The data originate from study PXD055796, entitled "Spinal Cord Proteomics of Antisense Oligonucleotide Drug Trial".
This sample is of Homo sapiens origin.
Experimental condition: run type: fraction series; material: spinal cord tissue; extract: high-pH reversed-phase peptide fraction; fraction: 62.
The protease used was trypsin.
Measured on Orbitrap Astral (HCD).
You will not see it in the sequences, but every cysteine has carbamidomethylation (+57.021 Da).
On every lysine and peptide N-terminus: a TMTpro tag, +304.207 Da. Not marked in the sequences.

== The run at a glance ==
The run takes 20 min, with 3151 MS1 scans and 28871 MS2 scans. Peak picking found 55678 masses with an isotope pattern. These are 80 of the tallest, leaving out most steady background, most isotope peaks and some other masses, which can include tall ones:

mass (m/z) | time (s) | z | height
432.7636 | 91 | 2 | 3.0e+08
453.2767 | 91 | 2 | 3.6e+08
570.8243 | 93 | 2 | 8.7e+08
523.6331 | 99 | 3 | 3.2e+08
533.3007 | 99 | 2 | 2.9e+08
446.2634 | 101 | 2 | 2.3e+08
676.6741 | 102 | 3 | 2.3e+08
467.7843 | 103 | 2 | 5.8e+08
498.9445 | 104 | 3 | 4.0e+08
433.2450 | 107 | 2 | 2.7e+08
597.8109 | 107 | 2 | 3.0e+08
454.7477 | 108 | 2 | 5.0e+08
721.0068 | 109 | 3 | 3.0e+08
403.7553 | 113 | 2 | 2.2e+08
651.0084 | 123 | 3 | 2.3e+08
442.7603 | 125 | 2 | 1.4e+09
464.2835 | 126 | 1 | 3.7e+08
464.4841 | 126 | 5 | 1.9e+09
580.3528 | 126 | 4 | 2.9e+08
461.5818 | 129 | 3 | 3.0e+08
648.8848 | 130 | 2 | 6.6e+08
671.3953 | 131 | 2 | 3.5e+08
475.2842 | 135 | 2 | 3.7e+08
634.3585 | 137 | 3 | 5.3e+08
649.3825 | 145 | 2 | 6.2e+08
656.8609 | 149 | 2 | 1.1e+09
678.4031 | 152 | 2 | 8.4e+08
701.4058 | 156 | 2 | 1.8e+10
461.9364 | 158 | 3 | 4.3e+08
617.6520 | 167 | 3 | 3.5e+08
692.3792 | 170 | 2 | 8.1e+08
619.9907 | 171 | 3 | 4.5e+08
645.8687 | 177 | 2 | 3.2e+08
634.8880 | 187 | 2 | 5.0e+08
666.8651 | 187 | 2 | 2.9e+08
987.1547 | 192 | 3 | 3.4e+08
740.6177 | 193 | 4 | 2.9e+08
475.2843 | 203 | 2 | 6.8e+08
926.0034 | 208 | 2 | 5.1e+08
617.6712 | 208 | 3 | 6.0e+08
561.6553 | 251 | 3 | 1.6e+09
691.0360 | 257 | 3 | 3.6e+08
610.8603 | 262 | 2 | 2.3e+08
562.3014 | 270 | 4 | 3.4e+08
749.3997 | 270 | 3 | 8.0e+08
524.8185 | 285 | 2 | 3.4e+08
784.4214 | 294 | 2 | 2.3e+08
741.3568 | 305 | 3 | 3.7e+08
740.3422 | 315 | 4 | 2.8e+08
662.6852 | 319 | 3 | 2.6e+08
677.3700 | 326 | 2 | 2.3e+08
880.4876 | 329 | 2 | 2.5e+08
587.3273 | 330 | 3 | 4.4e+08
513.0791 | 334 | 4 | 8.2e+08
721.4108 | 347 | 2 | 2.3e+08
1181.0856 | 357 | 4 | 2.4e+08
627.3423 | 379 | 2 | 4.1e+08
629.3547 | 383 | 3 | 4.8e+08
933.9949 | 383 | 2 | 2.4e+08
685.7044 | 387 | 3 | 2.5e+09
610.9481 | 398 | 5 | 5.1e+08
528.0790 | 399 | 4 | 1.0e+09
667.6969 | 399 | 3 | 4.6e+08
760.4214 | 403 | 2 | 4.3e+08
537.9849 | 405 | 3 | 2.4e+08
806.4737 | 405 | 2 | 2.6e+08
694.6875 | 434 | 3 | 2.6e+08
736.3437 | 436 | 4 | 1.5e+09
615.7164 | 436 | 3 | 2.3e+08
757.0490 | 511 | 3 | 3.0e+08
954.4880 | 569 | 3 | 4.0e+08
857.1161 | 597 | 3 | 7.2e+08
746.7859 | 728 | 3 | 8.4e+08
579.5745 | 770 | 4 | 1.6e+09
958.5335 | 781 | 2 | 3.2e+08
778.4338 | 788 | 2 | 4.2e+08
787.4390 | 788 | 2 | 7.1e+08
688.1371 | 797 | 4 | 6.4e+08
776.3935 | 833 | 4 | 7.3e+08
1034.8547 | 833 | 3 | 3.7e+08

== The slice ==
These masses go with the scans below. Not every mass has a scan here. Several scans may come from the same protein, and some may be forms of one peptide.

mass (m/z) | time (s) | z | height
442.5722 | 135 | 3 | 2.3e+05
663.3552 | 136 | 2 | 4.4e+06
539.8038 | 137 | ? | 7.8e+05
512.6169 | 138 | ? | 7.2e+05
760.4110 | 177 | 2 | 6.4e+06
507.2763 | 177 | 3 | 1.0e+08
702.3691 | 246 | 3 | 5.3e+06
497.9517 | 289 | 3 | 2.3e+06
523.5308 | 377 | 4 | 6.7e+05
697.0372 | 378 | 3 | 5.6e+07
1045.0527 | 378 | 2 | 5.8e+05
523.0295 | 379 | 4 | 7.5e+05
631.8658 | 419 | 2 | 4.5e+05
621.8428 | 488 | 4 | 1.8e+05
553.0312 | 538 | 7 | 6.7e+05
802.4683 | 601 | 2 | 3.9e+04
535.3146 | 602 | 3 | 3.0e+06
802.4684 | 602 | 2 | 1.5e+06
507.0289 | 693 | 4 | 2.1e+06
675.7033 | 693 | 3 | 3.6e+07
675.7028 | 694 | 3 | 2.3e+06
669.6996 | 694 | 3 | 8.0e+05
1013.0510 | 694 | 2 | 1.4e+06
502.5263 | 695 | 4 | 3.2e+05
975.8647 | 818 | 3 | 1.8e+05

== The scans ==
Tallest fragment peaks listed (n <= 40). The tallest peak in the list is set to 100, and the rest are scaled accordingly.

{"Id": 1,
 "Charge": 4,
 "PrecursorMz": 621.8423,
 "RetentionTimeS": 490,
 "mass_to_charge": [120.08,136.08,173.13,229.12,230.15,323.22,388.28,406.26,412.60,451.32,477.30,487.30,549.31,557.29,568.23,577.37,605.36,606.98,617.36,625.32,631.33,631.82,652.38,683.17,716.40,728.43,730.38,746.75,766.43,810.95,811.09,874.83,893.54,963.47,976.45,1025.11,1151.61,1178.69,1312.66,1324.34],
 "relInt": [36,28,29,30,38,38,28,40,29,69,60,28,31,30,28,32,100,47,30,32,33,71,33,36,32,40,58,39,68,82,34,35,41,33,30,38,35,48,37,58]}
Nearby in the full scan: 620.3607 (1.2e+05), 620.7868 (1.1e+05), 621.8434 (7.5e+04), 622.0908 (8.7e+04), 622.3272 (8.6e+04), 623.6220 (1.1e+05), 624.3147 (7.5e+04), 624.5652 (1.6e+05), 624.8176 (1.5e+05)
Leading candidate: TAQLERSLQ(deam)EEHVAVAQLR picked at isotope +1
How sure: toss-up
Assignments: 406.26 is b1, 477.30 is b2, 487.30 is y4, 577.37 is a3, 605.36 is b3, 631.82 is y11-H2O²⁺, 893.54 is y8, 1151.61 is y10

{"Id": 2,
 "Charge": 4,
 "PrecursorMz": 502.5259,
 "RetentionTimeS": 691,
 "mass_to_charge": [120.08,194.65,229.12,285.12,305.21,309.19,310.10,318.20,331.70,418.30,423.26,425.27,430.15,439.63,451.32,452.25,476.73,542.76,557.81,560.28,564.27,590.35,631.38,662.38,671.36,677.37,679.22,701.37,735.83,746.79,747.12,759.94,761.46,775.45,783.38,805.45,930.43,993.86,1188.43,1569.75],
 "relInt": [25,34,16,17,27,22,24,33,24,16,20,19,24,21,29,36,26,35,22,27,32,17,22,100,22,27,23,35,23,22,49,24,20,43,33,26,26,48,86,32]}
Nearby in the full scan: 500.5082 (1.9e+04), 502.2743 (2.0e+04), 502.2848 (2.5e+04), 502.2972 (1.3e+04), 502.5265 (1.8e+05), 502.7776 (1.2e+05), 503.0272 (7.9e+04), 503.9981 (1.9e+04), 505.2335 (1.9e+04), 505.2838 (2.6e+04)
Leading candidate: LEDLLQDAQD(-h2o)EK
How sure: toss-up
Other possibilities: LEDLLQDAQDE(-h2o)K (long shot)
The doubt is over which residue is modified.
Assignments, assuming the first: 305.21 is cleaved tag, 418.30 is b1, 451.32 is y1, 560.28 is y7²⁺, 662.38 is b3, 677.37 is y3, 775.45 is b4, 805.45 is y4

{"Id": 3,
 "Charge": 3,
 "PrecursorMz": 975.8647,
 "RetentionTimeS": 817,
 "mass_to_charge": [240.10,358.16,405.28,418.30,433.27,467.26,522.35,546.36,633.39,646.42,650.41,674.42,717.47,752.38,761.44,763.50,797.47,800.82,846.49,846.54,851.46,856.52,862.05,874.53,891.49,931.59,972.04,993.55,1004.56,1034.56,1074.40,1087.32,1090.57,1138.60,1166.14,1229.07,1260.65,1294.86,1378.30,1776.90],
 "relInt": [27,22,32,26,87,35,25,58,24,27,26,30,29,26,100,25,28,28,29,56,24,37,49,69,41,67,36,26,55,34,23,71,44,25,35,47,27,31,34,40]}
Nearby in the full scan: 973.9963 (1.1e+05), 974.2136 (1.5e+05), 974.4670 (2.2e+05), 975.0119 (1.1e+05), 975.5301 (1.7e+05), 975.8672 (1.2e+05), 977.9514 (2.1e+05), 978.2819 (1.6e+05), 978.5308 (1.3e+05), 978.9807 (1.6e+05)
Leading candidate: SIQEELQQLRQ(deam)SSEAEIQAK picked at isotope +1
How sure: long shot
Other possibilities: SIQEELQQ(deam)LRQSSEAEIQAK picked at isotope +1 (long shot); SIQEELQ(deam)QLRQSSEAEIQAK picked at isotope +1 (long shot)
Assignments, assuming the first: 522.35 is y2, 633.39 is b3, 650.41 is y3, 763.50 is y4, 874.53 is y5-H2O, 1004.56 is b6

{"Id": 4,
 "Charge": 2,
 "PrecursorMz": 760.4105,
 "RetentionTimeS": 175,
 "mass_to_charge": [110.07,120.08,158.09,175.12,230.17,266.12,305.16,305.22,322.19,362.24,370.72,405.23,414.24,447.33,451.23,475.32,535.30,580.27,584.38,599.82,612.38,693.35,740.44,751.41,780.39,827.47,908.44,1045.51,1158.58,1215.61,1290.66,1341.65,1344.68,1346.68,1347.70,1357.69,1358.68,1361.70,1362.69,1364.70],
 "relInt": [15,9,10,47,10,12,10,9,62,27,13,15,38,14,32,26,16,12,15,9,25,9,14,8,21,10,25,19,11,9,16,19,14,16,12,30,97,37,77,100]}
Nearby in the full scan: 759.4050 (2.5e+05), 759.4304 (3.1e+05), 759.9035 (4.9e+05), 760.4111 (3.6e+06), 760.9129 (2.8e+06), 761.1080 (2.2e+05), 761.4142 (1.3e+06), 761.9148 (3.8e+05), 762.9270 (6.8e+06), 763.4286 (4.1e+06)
Leading candidate: GLHQSIEEFR
How sure: near certain
Assignments: 110.07 is imm H, 120.08 is imm F, 158.09 is y1-NH3, 175.12 is y1, 266.12 is internal-HQ, 305.16 is y2-NH3, 322.19 is y2, 362.24 is b1, 405.23 is b5-H2O²⁺, 414.24 is b5²⁺, 447.33 is a2, 451.23 is y3, 475.32 is b2, 535.30 is b7²⁺, 580.27 is y4, 584.38 is a3, 599.82 is b8²⁺, 612.38 is b3, 693.35 is y5, 740.44 is b4, 751.41 is precursor-H2O²⁺, 780.39 is y6, 827.47 is b5, 908.44 is y7, 1045.51 is y8, 1158.58 is y9

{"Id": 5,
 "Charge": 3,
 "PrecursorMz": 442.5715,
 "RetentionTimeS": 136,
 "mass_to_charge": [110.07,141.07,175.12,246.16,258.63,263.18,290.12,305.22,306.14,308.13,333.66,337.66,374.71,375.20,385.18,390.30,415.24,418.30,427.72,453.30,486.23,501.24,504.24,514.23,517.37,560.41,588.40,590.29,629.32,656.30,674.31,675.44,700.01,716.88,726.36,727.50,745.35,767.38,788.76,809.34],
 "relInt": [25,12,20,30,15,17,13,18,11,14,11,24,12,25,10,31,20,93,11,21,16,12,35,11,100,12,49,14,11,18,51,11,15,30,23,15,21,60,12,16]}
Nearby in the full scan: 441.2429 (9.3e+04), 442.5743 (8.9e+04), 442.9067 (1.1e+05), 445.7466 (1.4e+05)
Leading candidate: LVASM(ox)EEAR
How sure: near certain
Assignments: 175.12 is y1, 246.16 is y2, 375.20 is y3, 390.30 is a1, 418.30 is b1, 486.23 is y4-H2O, 504.24 is y4, 517.37 is b2, 560.41 is a3, 588.40 is b3, 674.31 is y6-CH4SO, 675.44 is b4, 745.35 is y7-CH4SO, 809.34 is y7

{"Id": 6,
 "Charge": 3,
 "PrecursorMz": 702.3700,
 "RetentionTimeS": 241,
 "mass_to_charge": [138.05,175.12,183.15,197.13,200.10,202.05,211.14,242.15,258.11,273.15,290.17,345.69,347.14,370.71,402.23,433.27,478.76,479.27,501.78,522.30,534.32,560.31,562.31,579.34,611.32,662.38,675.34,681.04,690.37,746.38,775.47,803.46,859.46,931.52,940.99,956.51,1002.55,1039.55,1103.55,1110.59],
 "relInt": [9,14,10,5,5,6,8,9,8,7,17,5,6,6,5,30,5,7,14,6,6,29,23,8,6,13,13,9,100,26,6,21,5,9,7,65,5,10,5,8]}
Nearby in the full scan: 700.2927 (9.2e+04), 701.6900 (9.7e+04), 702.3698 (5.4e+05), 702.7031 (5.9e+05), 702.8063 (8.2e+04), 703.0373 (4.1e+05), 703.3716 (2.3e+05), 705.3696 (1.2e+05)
Leading candidate: QEQIQAM(ox)PLADSQAVR
How sure: near certain
Assignments: 175.12 is y1, 183.15 is internal-PL-CO, 200.10 is internal-QA, 211.14 is internal-PL, 242.15 is internal-QI, 258.11 is internal-EQ, 347.14 is internal-QAM(ox), 433.27 is b1, 478.76 is y9²⁺, 534.32 is a2, 560.31 is y5, 562.31 is b2, 662.38 is a3, 675.34 is y6, 690.37 is b3, 746.38 is y7, 803.46 is b4, 859.46 is y8, 931.52 is b5, 956.51 is y9, 1002.55 is b6, 1039.55 is y10-CH4SO, 1103.55 is y10, 1110.59 is y11-CH4SO

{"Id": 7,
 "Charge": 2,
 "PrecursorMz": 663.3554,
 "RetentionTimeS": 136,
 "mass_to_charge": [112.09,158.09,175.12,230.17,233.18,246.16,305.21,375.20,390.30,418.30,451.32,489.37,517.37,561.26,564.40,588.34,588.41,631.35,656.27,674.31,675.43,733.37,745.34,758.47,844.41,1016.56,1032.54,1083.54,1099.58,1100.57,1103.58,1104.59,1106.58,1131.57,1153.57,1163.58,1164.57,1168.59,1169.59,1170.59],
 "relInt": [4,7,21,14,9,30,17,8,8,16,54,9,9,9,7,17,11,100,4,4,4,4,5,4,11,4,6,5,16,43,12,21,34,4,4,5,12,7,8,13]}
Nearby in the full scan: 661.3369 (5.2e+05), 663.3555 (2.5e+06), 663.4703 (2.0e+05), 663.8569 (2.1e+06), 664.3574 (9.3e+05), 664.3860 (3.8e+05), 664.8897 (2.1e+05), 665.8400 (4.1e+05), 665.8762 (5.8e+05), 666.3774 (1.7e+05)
Same neutral mass as scan 5, at another charge and at about the same time. The peaks in common include that scan's b1, b3, b4, y1, y2 and y3.
Leading candidate: LVASM(ox)EEAR
How sure: near certain
Assignments: 112.09 is imm R-NH3, 158.09 is y1-NH3, 175.12 is y1, 246.16 is y2, 305.21 is cleaved tag, 375.20 is y3, 390.30 is a1, 418.30 is b1, 489.37 is a2, 588.41 is b3, 631.35 is precursor-CH4SO²⁺, 674.31 is y6-CH4SO, 675.43 is b4, 745.34 is y7-CH4SO, 758.47 is b5-CH4SO, 844.41 is y8-CH4SO, 1016.56 is b7-CH4SO

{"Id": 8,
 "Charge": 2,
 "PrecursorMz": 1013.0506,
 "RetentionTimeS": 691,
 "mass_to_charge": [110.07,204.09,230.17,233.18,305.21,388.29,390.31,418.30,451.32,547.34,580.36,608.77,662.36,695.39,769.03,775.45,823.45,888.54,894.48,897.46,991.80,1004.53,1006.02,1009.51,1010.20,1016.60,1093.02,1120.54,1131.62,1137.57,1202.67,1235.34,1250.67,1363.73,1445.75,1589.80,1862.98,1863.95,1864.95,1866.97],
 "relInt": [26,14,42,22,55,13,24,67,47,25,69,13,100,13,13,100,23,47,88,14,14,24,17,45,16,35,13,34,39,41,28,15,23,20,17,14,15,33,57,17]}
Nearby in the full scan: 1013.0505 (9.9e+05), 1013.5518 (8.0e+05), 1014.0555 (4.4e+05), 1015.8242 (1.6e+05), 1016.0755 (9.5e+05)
Leading candidate: LEDLLQDAQDEK
How sure: near certain
Assignments: 305.21 is cleaved tag, 390.31 is a1, 418.30 is b1, 451.32 is y1, 547.34 is b2, 580.36 is y2, 662.36 is b3, 695.39 is y3, 775.45 is b4, 823.45 is y4, 888.54 is b5, 894.48 is y5, 1004.53 is precursor-NH3²⁺, 1009.51 is y6, 1016.60 is b6, 1120.54 is y7-NH3, 1131.62 is b7, 1137.57 is y7, 1202.67 is b8, 1250.67 is y8, 1363.73 is y9, 1445.75 is b10, 1589.80 is y11-H2O

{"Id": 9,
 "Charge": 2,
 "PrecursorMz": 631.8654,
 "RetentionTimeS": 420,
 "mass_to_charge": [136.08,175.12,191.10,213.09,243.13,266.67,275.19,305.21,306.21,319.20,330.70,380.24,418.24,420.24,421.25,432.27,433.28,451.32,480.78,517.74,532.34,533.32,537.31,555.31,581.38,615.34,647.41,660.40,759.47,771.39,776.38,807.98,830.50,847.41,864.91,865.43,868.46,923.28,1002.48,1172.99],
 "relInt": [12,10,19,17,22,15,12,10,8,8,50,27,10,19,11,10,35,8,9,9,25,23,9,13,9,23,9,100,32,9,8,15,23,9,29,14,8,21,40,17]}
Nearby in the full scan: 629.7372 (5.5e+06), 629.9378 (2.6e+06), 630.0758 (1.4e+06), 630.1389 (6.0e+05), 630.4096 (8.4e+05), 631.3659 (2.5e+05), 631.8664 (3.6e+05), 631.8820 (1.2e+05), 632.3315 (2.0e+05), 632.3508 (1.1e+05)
Leading candidate: QVQVALETA
How sure: near certain
Assignments: 191.10 is y2, 305.21 is cleaved tag, 433.28 is b1, 532.34 is b2, 660.40 is b3, 759.47 is b4, 830.50 is b5

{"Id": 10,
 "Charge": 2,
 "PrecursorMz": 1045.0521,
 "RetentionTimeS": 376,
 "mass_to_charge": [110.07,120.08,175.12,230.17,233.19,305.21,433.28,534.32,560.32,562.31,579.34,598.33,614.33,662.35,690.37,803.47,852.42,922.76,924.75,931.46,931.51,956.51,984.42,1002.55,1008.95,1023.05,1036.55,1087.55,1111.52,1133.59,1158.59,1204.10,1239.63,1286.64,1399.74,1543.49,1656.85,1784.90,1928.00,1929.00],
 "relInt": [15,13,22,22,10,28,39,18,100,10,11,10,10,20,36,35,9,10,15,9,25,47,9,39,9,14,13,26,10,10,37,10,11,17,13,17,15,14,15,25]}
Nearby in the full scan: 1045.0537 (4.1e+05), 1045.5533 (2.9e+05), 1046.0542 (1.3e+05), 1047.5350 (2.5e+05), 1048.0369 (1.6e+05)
Compared with scan 6, this peptide measures about 16.00 Da lighter. Recurring here: scan 6's b2, b3, b4, b5, b6, y1, y5 and y9. Shifted by that mass: that scan's y10 to 1087.55.
Leading candidate: QEQIQAMPLADSQAVR
How sure: near certain
Assignments: 175.12 is y1, 305.21 is cleaved tag, 433.28 is b1, 534.32 is a2, 560.32 is y5, 562.31 is b2, 690.37 is b3, 803.47 is b4, 931.51 is b5, 956.51 is y9, 1002.55 is b6, 1036.55 is precursor-NH3²⁺, 1087.55 is y10, 1133.59 is b7, 1158.59 is y11, 1286.64 is y12, 1399.74 is y13, 1656.85 is y15

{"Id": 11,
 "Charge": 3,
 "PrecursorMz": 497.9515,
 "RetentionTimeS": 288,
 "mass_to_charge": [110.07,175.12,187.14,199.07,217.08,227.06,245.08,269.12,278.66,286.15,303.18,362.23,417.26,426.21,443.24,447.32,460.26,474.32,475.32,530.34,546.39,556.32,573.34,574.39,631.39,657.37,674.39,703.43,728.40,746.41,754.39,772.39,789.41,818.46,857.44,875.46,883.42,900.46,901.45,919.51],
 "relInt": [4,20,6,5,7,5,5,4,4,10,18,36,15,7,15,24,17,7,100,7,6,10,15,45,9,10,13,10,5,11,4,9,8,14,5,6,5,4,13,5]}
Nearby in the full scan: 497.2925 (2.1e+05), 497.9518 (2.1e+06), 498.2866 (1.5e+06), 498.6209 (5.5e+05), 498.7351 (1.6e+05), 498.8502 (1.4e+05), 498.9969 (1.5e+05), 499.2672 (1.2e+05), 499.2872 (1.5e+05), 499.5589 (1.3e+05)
Leading candidate: GLVEDTLR(cit)QR
How sure: very likely
Assignments: 175.12 is y1, 199.07 is internal-DT-H2O, 217.08 is internal-DT, 227.06 is internal-ED-H2O, 245.08 is internal-ED, 278.66 is y4-NH3²⁺, 286.15 is y2-NH3, 303.18 is y2, 362.23 is b1, 443.24 is y3-NH3, 447.32 is a2, 460.26 is y3, 475.32 is b2, 546.39 is a3, 556.32 is y4-NH3, 573.34 is y4, 574.39 is b3, 657.37 is y5-NH3, 674.39 is y5, 703.43 is b4, 772.39 is y6-NH3, 789.41 is y6, 818.46 is b5, 900.46 is y7-H2O, 919.51 is b6

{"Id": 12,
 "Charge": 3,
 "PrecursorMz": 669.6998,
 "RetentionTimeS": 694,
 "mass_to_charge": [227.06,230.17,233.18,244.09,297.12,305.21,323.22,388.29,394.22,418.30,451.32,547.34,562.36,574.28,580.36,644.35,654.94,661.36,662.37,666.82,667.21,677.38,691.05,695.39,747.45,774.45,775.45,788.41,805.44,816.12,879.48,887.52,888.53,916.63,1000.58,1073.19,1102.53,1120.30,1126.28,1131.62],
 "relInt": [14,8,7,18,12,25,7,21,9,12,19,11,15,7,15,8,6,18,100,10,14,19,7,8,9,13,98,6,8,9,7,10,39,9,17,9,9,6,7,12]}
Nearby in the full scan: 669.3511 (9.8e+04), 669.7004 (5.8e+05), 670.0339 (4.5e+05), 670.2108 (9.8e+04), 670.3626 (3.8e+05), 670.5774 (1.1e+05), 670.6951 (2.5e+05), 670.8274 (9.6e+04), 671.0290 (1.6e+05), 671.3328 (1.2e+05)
Leading candidate: no confident match

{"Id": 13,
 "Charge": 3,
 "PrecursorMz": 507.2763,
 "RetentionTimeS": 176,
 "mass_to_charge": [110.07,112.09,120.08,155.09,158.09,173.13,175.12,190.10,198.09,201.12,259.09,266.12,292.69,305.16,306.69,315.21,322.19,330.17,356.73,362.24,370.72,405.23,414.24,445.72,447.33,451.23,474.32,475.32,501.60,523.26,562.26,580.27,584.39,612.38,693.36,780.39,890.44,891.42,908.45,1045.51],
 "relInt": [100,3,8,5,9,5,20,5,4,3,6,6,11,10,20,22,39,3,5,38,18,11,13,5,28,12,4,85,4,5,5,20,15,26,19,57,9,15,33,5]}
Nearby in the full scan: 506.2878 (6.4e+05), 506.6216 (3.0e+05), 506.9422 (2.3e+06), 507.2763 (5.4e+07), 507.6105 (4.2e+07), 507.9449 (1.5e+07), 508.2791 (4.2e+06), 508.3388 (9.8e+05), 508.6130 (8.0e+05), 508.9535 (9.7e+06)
Same neutral mass as scan 4, in a different charge state and at about the same time. Recurring here: scan 4's y1, y2, y3, y4, y5, y6, y7 and y8.
Leading candidate: GLHQSIEEFR
How sure: near certain
Assignments: 110.07 is imm H, 112.09 is imm R-NH3, 120.08 is imm F, 158.09 is y1-NH3, 173.13 is internal-SI-CO, 175.12 is y1, 201.12 is internal-SI, 259.09 is internal-EE, 266.12 is internal-HQ, 305.16 is y2-NH3, 306.69 is b3²⁺, 322.19 is y2, 330.17 is internal-SIE, 362.24 is b1, 370.72 is b4²⁺, 405.23 is b5-H2O²⁺, 414.24 is b5²⁺, 445.72 is y7-H2O²⁺, 447.33 is a2, 451.23 is y3, 475.32 is b2, 501.60 is precursor-NH3³⁺, 523.26 is y8²⁺, 562.26 is y4-H2O, 580.27 is y4, 584.39 is a3, 612.38 is b3, 693.36 is y5, 780.39 is y6, 890.44 is y7-H2O, 891.42 is y7-NH3, 908.45 is y7, 1045.51 is y8

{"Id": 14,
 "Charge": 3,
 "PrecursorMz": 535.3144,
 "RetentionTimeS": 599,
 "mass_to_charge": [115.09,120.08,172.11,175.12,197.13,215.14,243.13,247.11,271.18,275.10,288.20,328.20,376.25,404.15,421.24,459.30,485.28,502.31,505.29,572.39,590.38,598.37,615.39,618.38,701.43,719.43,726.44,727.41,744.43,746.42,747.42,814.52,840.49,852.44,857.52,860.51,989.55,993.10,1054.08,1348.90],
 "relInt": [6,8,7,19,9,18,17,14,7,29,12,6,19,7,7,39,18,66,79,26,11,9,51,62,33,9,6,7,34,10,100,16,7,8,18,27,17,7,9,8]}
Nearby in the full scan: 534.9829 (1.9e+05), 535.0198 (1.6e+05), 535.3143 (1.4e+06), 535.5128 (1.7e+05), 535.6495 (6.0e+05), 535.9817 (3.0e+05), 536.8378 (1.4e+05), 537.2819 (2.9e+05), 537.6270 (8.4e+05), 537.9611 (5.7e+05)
Leading candidate: AELELELGR(cit)IR
How sure: very likely
Assignments: 175.12 is y1, 215.14 is internal-EL-CO, 243.13 is internal-EL, 271.18 is y2-NH3, 288.20 is y2, 328.20 is internal-LGR(cit), 376.25 is b1, 485.28 is y4-NH3, 502.31 is y4, 505.29 is b2, 590.38 is a3, 598.37 is y5-NH3, 615.39 is y5, 618.38 is b3, 727.41 is y6-NH3, 744.43 is y6, 747.42 is b4, 840.49 is y7-NH3, 857.52 is y7, 860.51 is b5, 989.55 is b6

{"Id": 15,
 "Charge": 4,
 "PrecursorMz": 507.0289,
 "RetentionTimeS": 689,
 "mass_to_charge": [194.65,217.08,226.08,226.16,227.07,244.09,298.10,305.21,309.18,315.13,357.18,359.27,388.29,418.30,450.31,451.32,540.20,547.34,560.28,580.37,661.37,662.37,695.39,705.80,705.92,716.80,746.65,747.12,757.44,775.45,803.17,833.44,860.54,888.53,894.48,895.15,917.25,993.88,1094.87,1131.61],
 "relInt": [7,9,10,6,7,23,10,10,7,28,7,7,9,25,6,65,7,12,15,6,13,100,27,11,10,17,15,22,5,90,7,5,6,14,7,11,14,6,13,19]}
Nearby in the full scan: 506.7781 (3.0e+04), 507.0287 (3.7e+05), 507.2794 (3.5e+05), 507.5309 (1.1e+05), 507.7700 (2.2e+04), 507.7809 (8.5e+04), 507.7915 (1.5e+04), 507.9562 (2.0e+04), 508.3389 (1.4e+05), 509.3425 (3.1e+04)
Same neutral mass as scan 8, at another charge and at about the same time. Shared peaks include that scan's b3, b4, b5, b7, y1, y2, y3 and y5.
Leading candidate: LEDLLQDAQDEK
How sure: near certain
Assignments: 226.16 is y1²⁺, 244.09 is internal-QD, 305.21 is cleaved tag, 315.13 is internal-QDA, 357.18 is internal-LQD, 418.30 is b1, 451.32 is y1, 547.34 is b2, 560.28 is y7-H2O²⁺, 580.37 is y2, 662.37 is b3, 695.39 is y3, 757.44 is b4-H2O, 775.45 is b4, 860.54 is a5, 888.53 is b5, 894.48 is y5, 1131.61 is b7

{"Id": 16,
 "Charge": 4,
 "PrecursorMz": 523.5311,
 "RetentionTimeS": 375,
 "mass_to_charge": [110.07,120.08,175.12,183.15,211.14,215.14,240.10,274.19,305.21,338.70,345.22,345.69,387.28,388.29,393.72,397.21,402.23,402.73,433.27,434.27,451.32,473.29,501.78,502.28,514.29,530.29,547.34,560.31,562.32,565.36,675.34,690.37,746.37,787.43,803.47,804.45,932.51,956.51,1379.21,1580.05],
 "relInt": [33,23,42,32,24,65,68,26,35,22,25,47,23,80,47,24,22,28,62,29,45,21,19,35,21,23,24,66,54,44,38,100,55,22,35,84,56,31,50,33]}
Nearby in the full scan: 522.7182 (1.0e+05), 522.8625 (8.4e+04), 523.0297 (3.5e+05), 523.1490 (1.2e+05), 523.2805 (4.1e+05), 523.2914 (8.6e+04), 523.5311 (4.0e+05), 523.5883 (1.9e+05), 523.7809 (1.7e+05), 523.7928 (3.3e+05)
Leading candidate: QEQIQAMPLADSQAVR picked at isotope +2
How sure: near certain
Assignments: 175.12 is y1, 274.19 is y2, 305.21 is cleaved tag, 345.22 is y3, 397.21 is internal-PLAD, 433.27 is b1, 473.29 is y4, 560.31 is y5, 562.32 is b2, 675.34 is y6, 690.37 is b3, 746.37 is y7, 803.47 is b4, 956.51 is y9

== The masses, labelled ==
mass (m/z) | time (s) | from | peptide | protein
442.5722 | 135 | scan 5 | LVASM(ox)EEAR | PLEC
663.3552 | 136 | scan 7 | LVASM(ox)EEAR | PLEC
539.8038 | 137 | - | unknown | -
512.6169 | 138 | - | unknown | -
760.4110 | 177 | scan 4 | GLHQSIEEFR | PLEC
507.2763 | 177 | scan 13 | GLHQSIEEFR | PLEC
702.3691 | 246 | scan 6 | QEQIQAM(ox)PLADSQAVR | PLEC
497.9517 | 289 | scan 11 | GLVEDTLR(cit)QR | PLEC
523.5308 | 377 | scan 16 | QEQIQAMPLADSQAVR picked at isotope +2 | PLEC
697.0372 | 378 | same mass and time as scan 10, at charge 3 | QEQIQAMPLADSQAVR | PLEC
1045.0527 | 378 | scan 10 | QEQIQAMPLADSQAVR | PLEC
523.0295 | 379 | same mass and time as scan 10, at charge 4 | QEQIQAMPLADSQAVR | PLEC
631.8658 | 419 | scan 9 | QVQVALETA | PLEC
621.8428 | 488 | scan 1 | TAQLERSLQ(deam)EEHVAVAQLR picked at isotope +1 (only a guess) | PLEC, if the peptide is right
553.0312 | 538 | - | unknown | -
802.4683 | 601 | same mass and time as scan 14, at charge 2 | AELELELGR(cit)IR | PLEC
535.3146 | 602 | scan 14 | AELELELGR(cit)IR | PLEC
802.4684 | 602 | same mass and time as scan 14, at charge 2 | AELELELGR(cit)IR | PLEC
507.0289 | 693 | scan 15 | LEDLLQDAQDEK | PLEC
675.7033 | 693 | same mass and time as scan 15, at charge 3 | LEDLLQDAQDEK | PLEC
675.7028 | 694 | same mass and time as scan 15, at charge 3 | LEDLLQDAQDEK | PLEC
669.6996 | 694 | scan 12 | unknown | -
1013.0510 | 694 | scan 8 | LEDLLQDAQDEK | PLEC
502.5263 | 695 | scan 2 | LEDLLQDAQD(-h2o)EK (site uncertain) | PLEC
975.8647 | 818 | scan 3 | SIQEELQQLRQ(deam)SSEAEIQAK picked at isotope +1 (only a guess) | PLEC, if the peptide is right

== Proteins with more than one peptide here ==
- Scans 2, 4, 5, 6, 7, 8, 9, 10, 11, 13, 14, 15 and 16: 7 peptides of Plectin (PLEC, Q15149). These scans cover residues 697-706, 897-908, 1367-1382, 1699-1707, 2048-2057, 2079-2089 and 2685-2693 of its 4684 residues. Scans 1 and 3 may belong here too.